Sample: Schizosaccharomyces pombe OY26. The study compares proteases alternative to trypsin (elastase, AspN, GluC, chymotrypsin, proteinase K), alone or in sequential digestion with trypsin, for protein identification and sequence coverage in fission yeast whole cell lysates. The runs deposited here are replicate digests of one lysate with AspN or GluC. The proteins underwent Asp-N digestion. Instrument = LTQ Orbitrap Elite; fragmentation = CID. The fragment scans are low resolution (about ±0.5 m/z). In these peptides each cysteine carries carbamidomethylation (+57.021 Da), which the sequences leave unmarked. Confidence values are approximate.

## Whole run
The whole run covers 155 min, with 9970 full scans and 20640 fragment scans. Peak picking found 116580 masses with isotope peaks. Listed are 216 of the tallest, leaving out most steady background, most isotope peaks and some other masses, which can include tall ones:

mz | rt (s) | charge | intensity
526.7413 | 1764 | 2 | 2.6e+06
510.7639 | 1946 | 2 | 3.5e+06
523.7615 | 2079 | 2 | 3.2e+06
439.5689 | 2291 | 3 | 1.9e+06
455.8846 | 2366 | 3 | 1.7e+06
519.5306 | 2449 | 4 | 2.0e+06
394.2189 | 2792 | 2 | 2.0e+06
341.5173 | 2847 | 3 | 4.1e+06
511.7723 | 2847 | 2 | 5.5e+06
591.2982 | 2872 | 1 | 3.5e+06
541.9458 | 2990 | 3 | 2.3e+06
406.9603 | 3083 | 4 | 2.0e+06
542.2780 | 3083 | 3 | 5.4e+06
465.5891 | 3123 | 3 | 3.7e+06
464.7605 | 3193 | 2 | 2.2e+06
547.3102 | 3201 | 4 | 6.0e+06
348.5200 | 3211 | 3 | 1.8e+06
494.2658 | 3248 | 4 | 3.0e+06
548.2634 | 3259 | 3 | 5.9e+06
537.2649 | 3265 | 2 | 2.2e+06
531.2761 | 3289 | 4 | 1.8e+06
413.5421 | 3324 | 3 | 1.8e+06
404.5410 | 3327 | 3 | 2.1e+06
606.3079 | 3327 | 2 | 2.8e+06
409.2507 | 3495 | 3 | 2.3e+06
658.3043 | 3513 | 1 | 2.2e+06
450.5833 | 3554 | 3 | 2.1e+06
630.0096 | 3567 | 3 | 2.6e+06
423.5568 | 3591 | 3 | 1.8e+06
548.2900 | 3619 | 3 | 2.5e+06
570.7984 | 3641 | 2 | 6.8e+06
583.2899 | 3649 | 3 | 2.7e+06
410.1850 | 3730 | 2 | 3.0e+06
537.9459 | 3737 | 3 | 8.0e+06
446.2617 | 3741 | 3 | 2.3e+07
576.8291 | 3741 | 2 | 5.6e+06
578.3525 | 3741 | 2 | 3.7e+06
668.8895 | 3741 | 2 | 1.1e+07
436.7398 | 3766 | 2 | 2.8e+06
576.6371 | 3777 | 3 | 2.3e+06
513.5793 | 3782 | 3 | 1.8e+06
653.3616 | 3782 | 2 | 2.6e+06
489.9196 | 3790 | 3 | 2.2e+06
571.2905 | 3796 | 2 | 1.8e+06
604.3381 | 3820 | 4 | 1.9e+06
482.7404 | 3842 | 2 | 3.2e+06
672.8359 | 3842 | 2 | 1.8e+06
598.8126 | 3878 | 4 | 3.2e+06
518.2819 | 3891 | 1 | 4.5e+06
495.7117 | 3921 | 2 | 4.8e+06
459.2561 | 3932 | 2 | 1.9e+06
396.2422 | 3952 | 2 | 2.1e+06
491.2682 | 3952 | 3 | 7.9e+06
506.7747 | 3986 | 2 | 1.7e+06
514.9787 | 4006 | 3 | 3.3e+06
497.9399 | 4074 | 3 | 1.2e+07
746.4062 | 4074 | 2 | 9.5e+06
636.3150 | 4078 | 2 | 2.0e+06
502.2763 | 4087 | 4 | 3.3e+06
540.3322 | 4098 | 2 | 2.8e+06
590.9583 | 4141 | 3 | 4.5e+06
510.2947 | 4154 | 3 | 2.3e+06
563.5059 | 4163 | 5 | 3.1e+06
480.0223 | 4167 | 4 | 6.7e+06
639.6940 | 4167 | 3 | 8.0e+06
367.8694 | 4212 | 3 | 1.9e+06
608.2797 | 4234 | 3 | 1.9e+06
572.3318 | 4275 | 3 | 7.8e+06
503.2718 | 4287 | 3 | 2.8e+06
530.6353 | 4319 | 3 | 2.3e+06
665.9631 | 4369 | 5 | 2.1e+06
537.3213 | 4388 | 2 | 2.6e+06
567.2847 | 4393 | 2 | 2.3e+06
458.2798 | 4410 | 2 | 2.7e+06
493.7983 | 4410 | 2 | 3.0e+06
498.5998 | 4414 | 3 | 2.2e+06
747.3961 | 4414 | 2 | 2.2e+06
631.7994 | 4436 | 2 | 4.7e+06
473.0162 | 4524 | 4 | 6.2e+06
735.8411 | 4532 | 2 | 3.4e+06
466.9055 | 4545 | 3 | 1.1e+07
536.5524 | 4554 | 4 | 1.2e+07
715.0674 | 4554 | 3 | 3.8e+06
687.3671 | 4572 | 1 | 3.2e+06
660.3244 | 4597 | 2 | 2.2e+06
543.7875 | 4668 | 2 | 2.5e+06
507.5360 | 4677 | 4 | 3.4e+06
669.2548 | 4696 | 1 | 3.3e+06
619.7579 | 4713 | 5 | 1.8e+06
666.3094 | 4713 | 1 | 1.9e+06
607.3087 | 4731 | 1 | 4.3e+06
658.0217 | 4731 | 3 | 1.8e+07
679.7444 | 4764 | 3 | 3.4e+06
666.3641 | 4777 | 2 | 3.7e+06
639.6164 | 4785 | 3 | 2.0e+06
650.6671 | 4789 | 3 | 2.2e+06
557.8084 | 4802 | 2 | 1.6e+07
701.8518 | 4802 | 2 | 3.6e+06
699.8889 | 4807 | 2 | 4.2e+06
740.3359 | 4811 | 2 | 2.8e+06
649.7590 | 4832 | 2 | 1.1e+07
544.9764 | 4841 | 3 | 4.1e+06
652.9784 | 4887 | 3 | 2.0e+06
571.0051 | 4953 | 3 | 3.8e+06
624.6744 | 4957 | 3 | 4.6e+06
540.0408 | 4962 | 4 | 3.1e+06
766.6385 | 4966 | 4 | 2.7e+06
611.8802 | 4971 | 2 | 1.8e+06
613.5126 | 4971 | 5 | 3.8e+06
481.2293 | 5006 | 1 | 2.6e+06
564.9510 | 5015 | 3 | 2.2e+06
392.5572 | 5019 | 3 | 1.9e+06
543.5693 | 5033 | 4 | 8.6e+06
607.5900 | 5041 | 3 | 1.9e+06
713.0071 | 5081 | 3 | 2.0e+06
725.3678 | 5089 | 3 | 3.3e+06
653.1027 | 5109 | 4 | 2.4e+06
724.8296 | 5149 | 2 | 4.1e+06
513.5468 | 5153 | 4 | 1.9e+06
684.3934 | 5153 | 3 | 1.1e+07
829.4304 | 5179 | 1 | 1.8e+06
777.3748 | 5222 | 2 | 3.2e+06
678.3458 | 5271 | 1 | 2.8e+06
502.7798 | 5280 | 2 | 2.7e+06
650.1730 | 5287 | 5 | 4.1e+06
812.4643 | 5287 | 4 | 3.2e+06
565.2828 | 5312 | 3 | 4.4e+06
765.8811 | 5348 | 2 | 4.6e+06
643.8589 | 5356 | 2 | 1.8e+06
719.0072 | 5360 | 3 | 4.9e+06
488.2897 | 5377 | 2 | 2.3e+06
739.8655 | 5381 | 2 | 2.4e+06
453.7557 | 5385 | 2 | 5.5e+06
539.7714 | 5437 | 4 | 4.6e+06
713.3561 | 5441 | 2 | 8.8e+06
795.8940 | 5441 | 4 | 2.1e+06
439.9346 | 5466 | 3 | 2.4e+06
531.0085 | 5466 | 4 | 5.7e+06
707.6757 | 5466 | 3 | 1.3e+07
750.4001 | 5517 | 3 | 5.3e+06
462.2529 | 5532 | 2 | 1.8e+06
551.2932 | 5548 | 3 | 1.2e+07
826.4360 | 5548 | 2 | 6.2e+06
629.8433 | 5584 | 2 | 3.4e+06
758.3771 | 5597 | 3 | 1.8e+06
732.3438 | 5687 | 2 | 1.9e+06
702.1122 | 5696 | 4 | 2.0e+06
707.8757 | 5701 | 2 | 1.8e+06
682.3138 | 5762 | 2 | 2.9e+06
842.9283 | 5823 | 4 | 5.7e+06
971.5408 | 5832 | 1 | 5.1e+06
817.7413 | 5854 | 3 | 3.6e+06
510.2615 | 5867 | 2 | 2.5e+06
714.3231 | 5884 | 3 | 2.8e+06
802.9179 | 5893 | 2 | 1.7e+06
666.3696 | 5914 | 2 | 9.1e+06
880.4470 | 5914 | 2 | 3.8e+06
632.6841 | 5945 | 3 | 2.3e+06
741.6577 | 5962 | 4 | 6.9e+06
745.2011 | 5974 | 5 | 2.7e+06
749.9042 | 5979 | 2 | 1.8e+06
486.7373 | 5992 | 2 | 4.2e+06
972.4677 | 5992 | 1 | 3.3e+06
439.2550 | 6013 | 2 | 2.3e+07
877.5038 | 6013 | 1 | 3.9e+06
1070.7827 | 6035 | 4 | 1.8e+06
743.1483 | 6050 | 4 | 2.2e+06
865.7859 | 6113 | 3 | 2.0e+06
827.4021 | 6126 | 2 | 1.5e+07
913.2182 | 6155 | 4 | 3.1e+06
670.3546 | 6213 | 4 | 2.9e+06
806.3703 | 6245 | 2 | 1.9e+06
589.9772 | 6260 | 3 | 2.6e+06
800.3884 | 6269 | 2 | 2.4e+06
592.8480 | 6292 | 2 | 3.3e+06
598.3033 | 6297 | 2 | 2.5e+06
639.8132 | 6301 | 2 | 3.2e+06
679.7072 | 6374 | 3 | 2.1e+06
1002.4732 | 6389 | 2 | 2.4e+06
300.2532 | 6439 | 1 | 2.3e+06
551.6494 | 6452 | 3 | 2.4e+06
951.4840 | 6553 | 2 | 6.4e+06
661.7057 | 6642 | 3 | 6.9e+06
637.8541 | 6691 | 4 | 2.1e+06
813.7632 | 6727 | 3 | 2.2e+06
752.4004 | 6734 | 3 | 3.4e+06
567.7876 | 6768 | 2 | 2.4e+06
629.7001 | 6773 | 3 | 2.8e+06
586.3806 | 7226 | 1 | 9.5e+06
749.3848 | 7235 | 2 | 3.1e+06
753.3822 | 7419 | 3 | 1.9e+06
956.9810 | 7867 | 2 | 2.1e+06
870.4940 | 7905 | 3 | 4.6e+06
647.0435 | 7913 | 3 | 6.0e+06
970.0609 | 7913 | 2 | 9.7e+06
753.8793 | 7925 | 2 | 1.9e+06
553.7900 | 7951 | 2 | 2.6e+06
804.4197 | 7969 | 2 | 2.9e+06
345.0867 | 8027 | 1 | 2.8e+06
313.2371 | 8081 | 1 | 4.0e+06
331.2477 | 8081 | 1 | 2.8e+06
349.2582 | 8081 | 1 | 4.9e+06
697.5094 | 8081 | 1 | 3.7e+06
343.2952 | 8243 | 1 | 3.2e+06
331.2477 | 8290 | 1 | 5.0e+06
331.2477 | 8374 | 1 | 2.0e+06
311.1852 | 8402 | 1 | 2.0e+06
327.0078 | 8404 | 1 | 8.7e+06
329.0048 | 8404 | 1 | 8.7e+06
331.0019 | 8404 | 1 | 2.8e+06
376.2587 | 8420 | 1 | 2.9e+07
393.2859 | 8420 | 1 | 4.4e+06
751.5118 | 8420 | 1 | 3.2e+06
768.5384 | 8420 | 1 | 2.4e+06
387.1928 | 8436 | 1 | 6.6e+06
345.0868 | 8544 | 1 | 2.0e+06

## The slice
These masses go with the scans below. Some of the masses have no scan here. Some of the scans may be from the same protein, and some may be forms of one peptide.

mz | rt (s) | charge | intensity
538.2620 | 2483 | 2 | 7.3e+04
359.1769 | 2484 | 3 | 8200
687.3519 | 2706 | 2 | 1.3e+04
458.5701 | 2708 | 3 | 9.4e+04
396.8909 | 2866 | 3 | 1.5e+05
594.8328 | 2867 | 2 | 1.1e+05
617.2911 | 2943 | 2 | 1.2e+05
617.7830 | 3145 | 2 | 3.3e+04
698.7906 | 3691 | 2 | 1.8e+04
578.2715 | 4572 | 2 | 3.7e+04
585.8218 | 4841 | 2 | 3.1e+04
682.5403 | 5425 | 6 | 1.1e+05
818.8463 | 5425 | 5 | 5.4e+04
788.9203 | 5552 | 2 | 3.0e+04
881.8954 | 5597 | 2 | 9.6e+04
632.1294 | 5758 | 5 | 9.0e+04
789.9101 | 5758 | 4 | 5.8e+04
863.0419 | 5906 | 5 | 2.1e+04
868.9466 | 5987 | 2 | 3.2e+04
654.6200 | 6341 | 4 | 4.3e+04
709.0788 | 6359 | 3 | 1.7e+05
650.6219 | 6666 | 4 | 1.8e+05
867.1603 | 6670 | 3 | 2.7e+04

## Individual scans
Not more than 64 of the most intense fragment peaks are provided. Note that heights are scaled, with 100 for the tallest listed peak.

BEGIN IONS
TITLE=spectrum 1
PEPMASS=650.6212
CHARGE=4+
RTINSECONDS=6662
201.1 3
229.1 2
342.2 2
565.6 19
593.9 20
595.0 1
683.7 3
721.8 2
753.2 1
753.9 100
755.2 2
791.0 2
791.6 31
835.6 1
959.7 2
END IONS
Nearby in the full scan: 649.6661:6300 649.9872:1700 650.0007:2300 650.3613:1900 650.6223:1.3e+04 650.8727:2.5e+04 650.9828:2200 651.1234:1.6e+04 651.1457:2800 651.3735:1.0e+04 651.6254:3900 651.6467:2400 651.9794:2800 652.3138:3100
Best match: DILPIMPLGSAKQLSSLPELLHRA (prob. 60%)
Labelled peaks: y7 at 835.6, y19^3 at 683.7, y21^3 +PI at 753.9, b3 +DIL at 342.2, a2 at 201.1

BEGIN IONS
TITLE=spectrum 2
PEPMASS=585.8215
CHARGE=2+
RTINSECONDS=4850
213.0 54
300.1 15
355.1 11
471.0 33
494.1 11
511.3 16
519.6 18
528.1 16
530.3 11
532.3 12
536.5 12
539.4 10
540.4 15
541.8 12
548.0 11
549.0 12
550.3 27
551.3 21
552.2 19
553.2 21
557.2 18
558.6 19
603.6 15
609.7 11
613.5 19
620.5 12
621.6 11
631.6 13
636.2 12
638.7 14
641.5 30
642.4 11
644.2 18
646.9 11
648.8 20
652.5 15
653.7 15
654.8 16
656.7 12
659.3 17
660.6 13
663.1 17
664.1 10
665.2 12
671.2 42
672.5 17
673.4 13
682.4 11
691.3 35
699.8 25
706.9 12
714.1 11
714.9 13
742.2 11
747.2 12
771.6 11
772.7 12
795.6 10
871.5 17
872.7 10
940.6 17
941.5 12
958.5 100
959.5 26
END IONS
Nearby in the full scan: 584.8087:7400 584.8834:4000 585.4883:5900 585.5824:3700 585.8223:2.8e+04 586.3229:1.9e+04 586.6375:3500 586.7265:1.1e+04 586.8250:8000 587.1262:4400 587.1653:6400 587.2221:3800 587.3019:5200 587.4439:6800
Best match: DSLNKLSLSPP (prob. 99%)
Labelled peaks: y2 +PP at 213.0, y3 +S at 300.1, y6 +LSL at 613.5, b6 at 671.2, b8 +SL at 871.5, b9 +S at 958.5, b9-H2O at 940.6, b8 iso1 at 872.7, b9 iso1 at 959.5

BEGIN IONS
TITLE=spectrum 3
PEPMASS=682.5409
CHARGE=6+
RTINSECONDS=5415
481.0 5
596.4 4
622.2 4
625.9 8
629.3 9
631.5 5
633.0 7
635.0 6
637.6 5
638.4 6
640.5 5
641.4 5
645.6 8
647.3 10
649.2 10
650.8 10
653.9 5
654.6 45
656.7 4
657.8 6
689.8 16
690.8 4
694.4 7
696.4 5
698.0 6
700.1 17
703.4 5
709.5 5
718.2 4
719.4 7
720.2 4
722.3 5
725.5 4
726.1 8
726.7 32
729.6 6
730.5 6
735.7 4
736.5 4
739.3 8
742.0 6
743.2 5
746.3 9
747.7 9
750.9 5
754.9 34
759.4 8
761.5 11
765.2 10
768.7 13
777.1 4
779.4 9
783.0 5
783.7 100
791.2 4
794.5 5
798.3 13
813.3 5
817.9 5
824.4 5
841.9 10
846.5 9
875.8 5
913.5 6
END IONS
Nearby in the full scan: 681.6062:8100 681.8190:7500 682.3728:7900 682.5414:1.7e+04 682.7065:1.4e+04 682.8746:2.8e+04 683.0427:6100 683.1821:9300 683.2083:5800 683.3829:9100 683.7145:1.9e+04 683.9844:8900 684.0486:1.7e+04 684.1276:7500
Best match: DRNAARVLFVHRNVPGVLRQVNELFIDHNIKSQFS as its M+1 isotope (prob. 55%)
Labelled peaks: y5 at 596.4, y6 +I at 709.5, y14^2 at 846.5, b7 at 783.7

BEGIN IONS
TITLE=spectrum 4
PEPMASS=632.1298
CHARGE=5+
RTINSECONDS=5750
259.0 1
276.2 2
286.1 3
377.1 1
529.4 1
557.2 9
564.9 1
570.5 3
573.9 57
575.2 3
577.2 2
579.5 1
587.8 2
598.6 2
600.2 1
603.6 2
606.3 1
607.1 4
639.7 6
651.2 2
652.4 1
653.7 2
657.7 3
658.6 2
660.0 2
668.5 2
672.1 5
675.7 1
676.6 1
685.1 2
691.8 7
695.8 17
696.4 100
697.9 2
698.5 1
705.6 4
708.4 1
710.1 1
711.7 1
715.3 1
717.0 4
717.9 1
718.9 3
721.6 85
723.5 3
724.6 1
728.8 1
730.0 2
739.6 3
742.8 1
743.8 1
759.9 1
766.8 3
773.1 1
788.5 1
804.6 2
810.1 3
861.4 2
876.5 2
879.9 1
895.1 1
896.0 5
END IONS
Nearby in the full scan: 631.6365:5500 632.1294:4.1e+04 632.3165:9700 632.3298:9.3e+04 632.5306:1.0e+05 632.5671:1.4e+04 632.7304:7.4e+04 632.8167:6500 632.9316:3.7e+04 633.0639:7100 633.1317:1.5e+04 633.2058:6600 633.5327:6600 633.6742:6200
Best match: DCTPGSLEALHQKLESLPCKINTRLLY (prob. 90%)
Labelled peaks: y11^2 at 696.4, y12^2 +S at 739.6, y14^3 +LE at 573.9

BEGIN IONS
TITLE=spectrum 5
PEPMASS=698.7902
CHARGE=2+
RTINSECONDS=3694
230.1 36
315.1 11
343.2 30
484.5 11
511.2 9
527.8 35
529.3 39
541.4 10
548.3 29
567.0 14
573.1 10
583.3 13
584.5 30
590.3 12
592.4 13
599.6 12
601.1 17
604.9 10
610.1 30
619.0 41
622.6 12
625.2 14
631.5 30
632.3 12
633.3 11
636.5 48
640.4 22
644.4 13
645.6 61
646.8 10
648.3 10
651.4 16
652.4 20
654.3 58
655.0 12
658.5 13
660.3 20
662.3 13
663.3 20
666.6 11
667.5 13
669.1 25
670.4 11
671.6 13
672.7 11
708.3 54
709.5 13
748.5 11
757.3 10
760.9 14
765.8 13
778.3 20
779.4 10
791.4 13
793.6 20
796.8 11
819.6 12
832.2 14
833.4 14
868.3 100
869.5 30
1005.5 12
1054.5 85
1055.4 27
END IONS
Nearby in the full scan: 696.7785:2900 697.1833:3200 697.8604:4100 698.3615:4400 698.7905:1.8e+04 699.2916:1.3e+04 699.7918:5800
Best match: DNIWCCRSGSAA (prob. 99%)
Labelled peaks: y6 at 548.3, y7 +C at 708.3, y8 +C at 868.3, y9 +W at 1054.5, y9^2 at 527.8, y10^2 +I at 584.5, b2 +DN at 230.1, b3 +I at 343.2, b4 +W at 529.3, b7 +CCR at 1005.5, b10^2 +SGS at 619.0, b11^2 +A at 654.3, b4-H2O at 511.2, y7 iso1 at 709.5, y8 iso1 at 869.5, y9 iso1 at 1055.4

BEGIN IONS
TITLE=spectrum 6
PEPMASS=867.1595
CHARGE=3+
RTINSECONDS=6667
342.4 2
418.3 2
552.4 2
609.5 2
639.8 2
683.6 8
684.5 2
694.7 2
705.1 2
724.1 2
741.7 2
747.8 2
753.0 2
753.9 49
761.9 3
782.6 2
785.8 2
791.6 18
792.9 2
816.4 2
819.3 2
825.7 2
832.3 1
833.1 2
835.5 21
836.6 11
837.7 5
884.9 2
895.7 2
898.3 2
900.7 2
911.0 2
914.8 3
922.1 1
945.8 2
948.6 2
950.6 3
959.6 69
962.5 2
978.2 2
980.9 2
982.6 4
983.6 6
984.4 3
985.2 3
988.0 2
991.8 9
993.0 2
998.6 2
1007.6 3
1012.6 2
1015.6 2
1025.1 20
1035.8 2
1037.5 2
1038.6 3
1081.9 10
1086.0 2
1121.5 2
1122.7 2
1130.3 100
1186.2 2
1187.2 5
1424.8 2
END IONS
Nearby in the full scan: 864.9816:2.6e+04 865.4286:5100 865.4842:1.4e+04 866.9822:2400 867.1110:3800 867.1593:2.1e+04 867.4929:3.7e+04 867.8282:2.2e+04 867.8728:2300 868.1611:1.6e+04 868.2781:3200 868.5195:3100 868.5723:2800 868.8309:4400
Best match: DILPIMPLGSAKQLSSLPELLHRA (prob. 90%)
Labelled peaks: y5 at 609.5, y7 +PE at 835.5, y7^2 at 418.3, y9 +SL at 1035.8, y10 +S at 1122.7, y15^2 at 825.7, y21^3 at 753.9, y22^2 +L at 1186.2, y22^3 at 791.6, b3 +DIL at 342.4, b9 at 950.6, y7 iso1 at 836.6

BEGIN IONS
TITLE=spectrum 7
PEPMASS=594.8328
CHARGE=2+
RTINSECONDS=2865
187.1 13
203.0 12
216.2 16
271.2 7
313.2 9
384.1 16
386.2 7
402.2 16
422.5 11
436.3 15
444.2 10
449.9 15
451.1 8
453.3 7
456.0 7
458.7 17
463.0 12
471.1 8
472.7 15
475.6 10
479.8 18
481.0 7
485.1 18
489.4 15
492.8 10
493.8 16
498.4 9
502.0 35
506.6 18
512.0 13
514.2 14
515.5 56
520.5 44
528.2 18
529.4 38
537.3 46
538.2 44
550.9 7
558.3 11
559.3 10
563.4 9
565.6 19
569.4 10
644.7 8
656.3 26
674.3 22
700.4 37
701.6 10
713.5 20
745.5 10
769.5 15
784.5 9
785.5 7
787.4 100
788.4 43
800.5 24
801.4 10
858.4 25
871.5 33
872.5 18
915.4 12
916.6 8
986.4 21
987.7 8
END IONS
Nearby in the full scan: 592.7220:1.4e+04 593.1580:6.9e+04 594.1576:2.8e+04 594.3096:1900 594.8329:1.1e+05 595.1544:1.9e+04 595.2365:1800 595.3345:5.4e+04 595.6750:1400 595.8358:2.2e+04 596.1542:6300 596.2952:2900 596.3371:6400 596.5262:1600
Best match: DASKSGKIAGAAI (prob. 99%)
Labelled peaks: y2 +AI at 203.0, y6 at 515.5, y8 +GK at 700.4, y9 +S at 787.4, y11^2 +SK at 502.0, y12^2 +A at 537.3, b2 +DA at 187.1, b7 at 674.3, b9 +IA at 858.4, b10 +G at 915.4, b11 +A at 986.4, b12^2 +A at 529.4, b4-H2O at 384.1, b5-H2O at 471.1, b6-H2O at 528.2, b7-H2O at 656.3, b4 or y5 at 402.2, y8 iso1 at 701.6, y9 iso1 at 788.4

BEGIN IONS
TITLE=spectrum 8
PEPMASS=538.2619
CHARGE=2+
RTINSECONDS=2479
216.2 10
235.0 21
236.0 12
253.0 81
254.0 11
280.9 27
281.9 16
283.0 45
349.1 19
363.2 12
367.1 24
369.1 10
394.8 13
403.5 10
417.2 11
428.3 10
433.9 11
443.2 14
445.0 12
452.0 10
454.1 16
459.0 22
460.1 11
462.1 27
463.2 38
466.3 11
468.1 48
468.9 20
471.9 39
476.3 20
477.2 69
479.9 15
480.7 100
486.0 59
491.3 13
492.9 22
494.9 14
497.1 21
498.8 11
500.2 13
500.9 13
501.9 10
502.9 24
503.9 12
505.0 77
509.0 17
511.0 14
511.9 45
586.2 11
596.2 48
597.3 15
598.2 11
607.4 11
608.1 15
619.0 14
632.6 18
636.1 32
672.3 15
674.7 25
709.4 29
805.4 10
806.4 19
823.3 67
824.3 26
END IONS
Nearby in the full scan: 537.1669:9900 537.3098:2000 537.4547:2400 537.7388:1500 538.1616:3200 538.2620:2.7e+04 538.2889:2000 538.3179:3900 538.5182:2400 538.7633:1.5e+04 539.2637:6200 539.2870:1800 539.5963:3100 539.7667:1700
Best match: DHNIKSQFS (prob. 99%)
Labelled peaks: y4 at 468.1, y5 +K at 596.2, y6 +I at 709.4, y7 +N at 823.3, y8^2 +H at 480.7, b3 +DHN at 367.1, b2-H2O at 235.0, b3-H2O at 349.1, b4-H2O at 462.1, y2 or b2 at 253.0, y5 iso1 at 597.3, y7 iso1 at 824.3

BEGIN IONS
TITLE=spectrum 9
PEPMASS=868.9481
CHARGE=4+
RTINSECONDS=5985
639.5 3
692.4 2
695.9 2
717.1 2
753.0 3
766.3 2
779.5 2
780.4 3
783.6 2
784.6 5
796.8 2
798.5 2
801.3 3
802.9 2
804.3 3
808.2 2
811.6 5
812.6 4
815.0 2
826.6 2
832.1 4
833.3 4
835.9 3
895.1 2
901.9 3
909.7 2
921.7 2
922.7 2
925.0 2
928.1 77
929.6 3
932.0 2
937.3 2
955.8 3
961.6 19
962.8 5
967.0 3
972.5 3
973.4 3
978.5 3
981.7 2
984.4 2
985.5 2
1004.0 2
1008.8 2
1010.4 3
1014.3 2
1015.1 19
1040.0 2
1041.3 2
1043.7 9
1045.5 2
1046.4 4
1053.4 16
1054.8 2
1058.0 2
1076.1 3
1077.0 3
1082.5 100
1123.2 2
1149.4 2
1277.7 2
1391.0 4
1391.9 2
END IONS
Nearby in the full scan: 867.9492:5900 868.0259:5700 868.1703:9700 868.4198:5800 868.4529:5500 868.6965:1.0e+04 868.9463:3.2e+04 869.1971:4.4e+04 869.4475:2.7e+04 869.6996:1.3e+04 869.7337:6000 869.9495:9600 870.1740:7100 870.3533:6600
Best match: DISDCTPGSLEALHQKLESLPCKINTRLLY as its M+1 isotope (prob. 90%)
Labelled peaks: y6 at 779.5, y10 at 1277.7, y25^3 at 961.6, b10 at 1046.4

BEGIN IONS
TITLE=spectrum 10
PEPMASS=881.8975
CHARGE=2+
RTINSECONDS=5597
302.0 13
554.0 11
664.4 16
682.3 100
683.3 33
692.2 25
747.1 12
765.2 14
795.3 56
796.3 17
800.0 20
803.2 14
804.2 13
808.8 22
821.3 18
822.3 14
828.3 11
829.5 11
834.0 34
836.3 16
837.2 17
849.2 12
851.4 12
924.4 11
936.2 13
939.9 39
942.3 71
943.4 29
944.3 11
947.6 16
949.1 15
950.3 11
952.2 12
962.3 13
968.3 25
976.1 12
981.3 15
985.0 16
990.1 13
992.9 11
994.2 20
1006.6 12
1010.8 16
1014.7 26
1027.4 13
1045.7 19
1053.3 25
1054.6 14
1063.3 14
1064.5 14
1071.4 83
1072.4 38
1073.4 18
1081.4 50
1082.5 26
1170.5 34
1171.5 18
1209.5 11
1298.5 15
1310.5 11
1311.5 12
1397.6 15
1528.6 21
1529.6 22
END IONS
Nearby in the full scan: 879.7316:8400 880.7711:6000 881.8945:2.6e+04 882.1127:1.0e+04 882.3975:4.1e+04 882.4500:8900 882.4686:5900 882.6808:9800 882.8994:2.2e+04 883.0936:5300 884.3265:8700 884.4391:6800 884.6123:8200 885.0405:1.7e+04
Best match: DEGYQVEFLKTSMSE (prob. 99%)
Labelled peaks: y5 at 554.0, y6 +K at 682.3, y7 +L at 795.3, y8 +F at 942.3, y9 +E at 1071.4, y10 +V at 1170.5, y11 +Q at 1298.5, b3 +DEG at 302.0, b6 +YQV at 692.2, b7 +E at 821.3, b8 +F at 968.3, b9 +L at 1081.4, b10 +K at 1209.5, b11 +T at 1310.5, b12 +S at 1397.6, b13 +M at 1528.6, y8-H2O at 924.4, b7-H2O at 803.2, b9-H2O at 1063.3, y6 iso1 at 683.3, y7 iso1 at 796.3, y8 iso1 at 943.4, y9 iso1 at 1072.4, b9 iso1 at 1082.5, y10 iso1 at 1171.5, b13 iso1 at 1529.6

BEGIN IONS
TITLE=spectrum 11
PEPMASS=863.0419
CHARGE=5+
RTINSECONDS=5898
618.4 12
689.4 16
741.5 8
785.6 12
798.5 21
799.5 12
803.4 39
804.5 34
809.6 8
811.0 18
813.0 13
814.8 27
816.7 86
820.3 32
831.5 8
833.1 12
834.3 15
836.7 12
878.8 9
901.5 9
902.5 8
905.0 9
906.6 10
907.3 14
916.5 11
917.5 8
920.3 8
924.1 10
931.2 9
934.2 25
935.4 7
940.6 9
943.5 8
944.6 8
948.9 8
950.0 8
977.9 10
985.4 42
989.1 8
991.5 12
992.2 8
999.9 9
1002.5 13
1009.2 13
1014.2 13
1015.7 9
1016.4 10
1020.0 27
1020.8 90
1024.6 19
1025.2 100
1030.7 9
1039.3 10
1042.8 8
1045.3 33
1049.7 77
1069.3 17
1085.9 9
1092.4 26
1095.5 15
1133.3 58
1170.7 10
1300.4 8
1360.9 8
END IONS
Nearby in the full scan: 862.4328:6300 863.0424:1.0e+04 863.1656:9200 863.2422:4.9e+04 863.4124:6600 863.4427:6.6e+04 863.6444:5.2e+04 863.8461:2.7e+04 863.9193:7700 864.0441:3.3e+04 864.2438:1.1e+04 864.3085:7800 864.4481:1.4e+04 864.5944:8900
Best match: DFVSLHVPASPETKNMISSKEFAAMKEGSYLINASRGTVV (prob. 90%)
Labelled peaks: y6 at 618.4, y7 +A at 689.4, y8 +N at 803.4, y9 +I at 916.5, b7 at 798.5, b17^2 or y18^2 at 934.2, b7 iso1 at 799.5, y9 iso1 at 917.5

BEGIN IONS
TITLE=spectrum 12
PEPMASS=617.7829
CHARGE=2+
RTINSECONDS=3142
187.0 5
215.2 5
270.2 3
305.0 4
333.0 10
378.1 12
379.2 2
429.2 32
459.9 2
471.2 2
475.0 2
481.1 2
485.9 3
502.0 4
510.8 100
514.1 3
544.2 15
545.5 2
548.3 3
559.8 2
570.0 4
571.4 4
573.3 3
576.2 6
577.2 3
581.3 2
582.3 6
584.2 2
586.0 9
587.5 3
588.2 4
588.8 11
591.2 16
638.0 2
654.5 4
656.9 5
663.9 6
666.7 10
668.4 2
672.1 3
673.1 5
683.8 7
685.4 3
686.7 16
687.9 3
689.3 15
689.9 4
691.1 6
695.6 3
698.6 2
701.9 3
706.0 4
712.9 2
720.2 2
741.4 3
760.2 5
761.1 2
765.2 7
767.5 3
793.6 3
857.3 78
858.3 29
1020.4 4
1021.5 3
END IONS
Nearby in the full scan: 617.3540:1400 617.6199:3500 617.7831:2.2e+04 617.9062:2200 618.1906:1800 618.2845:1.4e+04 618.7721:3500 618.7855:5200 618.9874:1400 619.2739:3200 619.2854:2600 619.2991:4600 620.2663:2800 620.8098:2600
Best match: DVYPSEPAGN(+0.98)GK (prob. 90%)
Labelled peaks: y9 at 857.3, y9^2 at 429.2, y10 +Y at 1020.4, y10^2 at 510.8, b3 +DVY at 378.1, b4 +P at 475.0, y6 or b5-H2O at 544.2, b3 iso1 at 379.2, y9 iso1 at 858.3, y10 iso1 at 1021.5

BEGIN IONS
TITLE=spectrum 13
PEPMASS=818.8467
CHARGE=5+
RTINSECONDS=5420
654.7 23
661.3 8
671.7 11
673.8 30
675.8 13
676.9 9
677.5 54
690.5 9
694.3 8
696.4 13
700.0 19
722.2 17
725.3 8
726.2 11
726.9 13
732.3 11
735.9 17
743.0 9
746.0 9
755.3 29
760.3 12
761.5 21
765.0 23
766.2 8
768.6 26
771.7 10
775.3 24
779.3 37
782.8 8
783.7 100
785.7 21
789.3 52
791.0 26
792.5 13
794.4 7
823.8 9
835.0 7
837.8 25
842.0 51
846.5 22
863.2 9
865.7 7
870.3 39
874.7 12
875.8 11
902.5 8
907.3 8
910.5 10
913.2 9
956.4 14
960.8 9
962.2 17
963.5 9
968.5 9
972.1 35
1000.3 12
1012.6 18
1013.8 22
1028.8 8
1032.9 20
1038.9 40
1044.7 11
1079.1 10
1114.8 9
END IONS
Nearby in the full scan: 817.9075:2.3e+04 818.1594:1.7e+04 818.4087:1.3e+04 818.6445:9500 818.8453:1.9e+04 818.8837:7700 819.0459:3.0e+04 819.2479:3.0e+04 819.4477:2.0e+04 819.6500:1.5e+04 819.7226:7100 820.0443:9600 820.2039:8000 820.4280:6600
Best match: DRNAARVLFVHRNVPGVLRQVNELFIDHNIKSQFS as its M+1 isotope (prob. 60%)
Labelled peaks: y13^2 at 789.3, b16^2 at 902.5

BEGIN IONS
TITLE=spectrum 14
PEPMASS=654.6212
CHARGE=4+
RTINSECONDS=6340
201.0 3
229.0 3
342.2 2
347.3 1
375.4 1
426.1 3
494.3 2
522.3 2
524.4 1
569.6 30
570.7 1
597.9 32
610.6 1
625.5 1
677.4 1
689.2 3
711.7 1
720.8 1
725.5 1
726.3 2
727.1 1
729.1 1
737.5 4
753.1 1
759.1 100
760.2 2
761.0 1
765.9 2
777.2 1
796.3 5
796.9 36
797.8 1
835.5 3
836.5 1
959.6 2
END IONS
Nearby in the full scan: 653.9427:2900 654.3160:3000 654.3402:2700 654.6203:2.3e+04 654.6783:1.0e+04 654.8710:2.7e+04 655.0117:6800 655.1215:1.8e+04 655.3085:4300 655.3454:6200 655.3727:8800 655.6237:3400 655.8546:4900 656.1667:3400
Compared with scan 6, this peptide measures about 16.00 Da heavier. Recurring here: scan 6's b3 and y7. Shifted by that mass, divided by the ion's charge: scan 6's y21^3 to 759.1, y22^3 to 796.9.
Best match: DILPIM(+15.99)PLGSAKQLSSLPELLHRA (prob. 90%)
Labelled peaks: y7 at 835.5, y16^3 at 569.6, y21^3 at 759.1, y22^3 +L at 796.9, b2 +DI at 229.0, b3 +L at 342.2, b7 at 796.3, y13-H2O^2 at 737.5, a2 at 201.0, y7 iso1 at 836.5

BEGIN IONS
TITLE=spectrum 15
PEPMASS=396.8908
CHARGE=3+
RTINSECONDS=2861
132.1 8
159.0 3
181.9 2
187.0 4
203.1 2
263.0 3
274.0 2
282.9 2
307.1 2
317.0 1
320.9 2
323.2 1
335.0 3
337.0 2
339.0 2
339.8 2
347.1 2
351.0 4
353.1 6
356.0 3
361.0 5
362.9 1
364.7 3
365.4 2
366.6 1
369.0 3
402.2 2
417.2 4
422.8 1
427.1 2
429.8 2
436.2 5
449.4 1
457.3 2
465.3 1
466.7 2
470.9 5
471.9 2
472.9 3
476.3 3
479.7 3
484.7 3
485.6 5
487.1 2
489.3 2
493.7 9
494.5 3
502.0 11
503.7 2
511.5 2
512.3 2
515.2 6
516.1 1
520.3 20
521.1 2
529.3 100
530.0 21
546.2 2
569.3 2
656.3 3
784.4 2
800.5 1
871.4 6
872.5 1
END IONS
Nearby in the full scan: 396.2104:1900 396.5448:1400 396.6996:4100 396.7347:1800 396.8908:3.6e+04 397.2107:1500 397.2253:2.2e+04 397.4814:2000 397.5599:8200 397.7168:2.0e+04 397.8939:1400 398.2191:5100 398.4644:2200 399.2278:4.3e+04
The same neutral mass as scan 7, at another charge and at about the same time. The peaks in common include that scan's b2, b12^2, y2, y6 and y11^2.
Best match: DASKSGKIAGAAI (prob. 99%)
Labelled peaks: y1 +I at 132.1, y2 +A at 203.1, y6 at 515.2, y11^2 at 502.0, b2 +DA at 187.0, b11^2 at 493.7, b12^2 +A at 529.3, b7-H2O at 656.3, b12-H2O^2 at 520.3, a2 at 159.0, y6 iso1 at 516.1

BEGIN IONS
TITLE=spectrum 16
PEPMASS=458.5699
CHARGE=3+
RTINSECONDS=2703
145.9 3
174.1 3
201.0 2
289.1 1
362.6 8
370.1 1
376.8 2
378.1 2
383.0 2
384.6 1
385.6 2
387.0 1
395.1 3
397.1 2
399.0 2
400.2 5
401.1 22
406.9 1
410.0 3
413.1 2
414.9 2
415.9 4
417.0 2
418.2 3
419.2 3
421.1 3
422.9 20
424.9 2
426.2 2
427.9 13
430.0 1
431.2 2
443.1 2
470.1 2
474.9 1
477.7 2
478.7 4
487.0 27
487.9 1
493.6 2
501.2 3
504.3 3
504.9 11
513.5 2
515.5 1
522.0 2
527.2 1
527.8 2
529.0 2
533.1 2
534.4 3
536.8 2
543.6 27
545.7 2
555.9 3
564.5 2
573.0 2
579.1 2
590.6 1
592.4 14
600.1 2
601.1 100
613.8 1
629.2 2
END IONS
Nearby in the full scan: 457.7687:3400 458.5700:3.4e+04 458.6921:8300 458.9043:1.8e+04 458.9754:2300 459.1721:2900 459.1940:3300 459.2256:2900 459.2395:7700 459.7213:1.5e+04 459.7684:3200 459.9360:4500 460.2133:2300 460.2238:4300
Best match: (+42.01)-MDIKGGRRGNVE (prob. 99%)
Labelled peaks: y4 at 418.2, y8^2 at 422.9, y9^2 +K at 487.0, y10^2 +I at 543.6, y10^3 at 362.6, y11^2 +D at 601.1, b1 +(+42.01)-M at 174.1, y4-H2O at 400.2

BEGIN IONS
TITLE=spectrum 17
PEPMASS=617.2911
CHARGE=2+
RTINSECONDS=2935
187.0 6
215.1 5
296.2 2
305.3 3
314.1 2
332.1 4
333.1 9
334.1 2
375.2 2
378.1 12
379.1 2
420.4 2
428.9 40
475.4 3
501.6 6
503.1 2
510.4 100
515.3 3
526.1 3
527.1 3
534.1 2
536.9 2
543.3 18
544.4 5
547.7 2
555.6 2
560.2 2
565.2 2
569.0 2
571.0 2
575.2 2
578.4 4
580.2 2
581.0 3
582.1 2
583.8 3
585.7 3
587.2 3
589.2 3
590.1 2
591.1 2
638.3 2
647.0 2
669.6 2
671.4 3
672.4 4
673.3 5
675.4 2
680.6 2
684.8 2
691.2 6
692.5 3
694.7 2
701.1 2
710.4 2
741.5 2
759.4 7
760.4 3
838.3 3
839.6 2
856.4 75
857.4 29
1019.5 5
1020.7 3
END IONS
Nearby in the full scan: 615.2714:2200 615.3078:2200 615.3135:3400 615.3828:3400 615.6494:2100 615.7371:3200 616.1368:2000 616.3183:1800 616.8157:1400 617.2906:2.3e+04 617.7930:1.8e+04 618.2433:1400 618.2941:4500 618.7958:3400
Compared with scan 12, this peptide measures about 0.98 Da lighter. Shared peaks include that scan's b3, y9^2 and y10^2.
Best match: DVYPSEPAGNGK (prob. 99%)
Labelled peaks: y4 at 375.2, y6 +PA at 543.3, y7 +E at 672.4, y8 +S at 759.4, y9 +P at 856.4, y9^2 at 428.9, y10 +Y at 1019.5, y10^2 at 510.4, b2 +DV at 215.1, b3 +Y at 378.1, b6 +PSE at 691.2, y9-H2O at 838.3, b6-H2O at 673.3, b3 iso1 at 379.1, y9 iso1 at 857.4, y10 iso1 at 1020.7

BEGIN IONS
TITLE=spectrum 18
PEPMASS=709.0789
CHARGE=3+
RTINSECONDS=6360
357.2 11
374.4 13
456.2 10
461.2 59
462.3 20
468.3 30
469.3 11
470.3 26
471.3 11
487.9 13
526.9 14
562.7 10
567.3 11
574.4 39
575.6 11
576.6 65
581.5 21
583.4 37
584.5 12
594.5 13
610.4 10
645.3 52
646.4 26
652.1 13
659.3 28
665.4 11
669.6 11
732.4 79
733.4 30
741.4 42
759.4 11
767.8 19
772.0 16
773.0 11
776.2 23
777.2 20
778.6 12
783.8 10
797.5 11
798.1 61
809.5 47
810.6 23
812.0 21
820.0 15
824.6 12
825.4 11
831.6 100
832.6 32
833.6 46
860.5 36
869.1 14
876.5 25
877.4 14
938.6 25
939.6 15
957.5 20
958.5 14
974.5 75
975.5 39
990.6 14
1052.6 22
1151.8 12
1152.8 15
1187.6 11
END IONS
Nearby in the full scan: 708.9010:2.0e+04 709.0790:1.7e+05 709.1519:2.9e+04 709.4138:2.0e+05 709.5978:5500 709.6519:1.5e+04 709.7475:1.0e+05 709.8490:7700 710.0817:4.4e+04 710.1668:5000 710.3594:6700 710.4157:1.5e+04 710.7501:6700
Best match: DIKILLLENVNQSALSNLK (prob. 99%)
Labelled peaks: y3 +NLK at 374.4, y4 +S at 461.2, y5 +L at 574.4, y6 +A at 645.3, y7 +S at 732.4, y8 +Q at 860.5, y9 +N at 974.5, y9^2 at 487.9, y11 +NV at 1187.6, y11^2 at 594.5, y12^2 +E at 659.3, y14^2 +LL at 772.0, b3 +DIK at 357.2, b4 +I at 470.3, b5 +L at 583.4, b7 +LL at 809.5, b8 +E at 938.6, b9 +N at 1052.6, b9^2 at 526.9, b10^2 +V at 576.6, y9-NH3 at 957.5, b10-H2O^2 at 567.3, y4 iso1 at 462.3, b4 iso1 at 471.3, b5 iso1 at 584.5, y6 iso1 at 646.4, y7 iso1 at 733.4, b7 iso1 at 810.6, b8 iso1 at 939.6, y9-NH3 iso1 at 958.5, y9 iso1 at 975.5

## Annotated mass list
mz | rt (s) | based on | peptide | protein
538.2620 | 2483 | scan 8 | DHNIKSQFS | SPCC364.07
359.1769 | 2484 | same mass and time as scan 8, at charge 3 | DHNIKSQFS | SPCC364.07
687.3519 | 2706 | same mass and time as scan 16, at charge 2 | (+42.01)-MDIKGGRRGNVE | SPCC364.07
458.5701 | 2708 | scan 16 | (+42.01)-MDIKGGRRGNVE | SPCC364.07
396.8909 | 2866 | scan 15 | DASKSGKIAGAAI | SPCC364.07
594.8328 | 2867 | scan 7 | DASKSGKIAGAAI | SPCC364.07
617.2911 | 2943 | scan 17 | DVYPSEPAGNGK | SPCC364.07
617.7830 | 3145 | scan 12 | DVYPSEPAGN(+0.98)GK | SPCC364.07
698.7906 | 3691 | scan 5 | DNIWCCRSGSAA | pre3
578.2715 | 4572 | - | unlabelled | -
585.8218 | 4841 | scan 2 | DSLNKLSLSPP | SPCC364.07
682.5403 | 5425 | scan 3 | DRNAARVLFVHRNVPGVLRQVNELFIDHNIKSQFS as its M+1 isotope (uncertain) | SPCC364.07, if the peptide is right
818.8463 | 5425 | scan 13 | DRNAARVLFVHRNVPGVLRQVNELFIDHNIKSQFS as its M+1 isotope (uncertain) | SPCC364.07, if the peptide is right
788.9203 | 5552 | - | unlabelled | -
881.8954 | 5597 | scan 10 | DEGYQVEFLKTSMSE | SPCC364.07
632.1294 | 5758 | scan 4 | DCTPGSLEALHQKLESLPCKINTRLLY | SPCC364.07
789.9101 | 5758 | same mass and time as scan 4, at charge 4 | DCTPGSLEALHQKLESLPCKINTRLLY | SPCC364.07
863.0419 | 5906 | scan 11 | DFVSLHVPASPETKNMISSKEFAAMKEGSYLINASRGTVV | SPCC364.07
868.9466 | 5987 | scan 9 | DISDCTPGSLEALHQKLESLPCKINTRLLY as its M+1 isotope | SPCC364.07
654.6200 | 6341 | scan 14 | DILPIM(+15.99)PLGSAKQLSSLPELLHRA | SPCC364.07
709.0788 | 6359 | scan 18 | DIKILLLENVNQSALSNLK | SPCC364.07
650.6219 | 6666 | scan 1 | DILPIMPLGSAKQLSSLPELLHRA (uncertain) | SPCC364.07, if the peptide is right
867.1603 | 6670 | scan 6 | DILPIMPLGSAKQLSSLPELLHRA | SPCC364.07

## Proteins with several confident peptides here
- Scans 2, 4, 6, 7, 8, 9, 10, 11, 12, 14, 15, 16, 17 and 18: 11 peptides of Putative D-3-phosphoglycerate dehydrogenase (SPCC364.07, P87228). These scans cover residues 1-23, 55-88, 225-288, 295-319, 417-425 and 437-466 of its 466 residues. Scans 1, 3 and 13 may belong here too.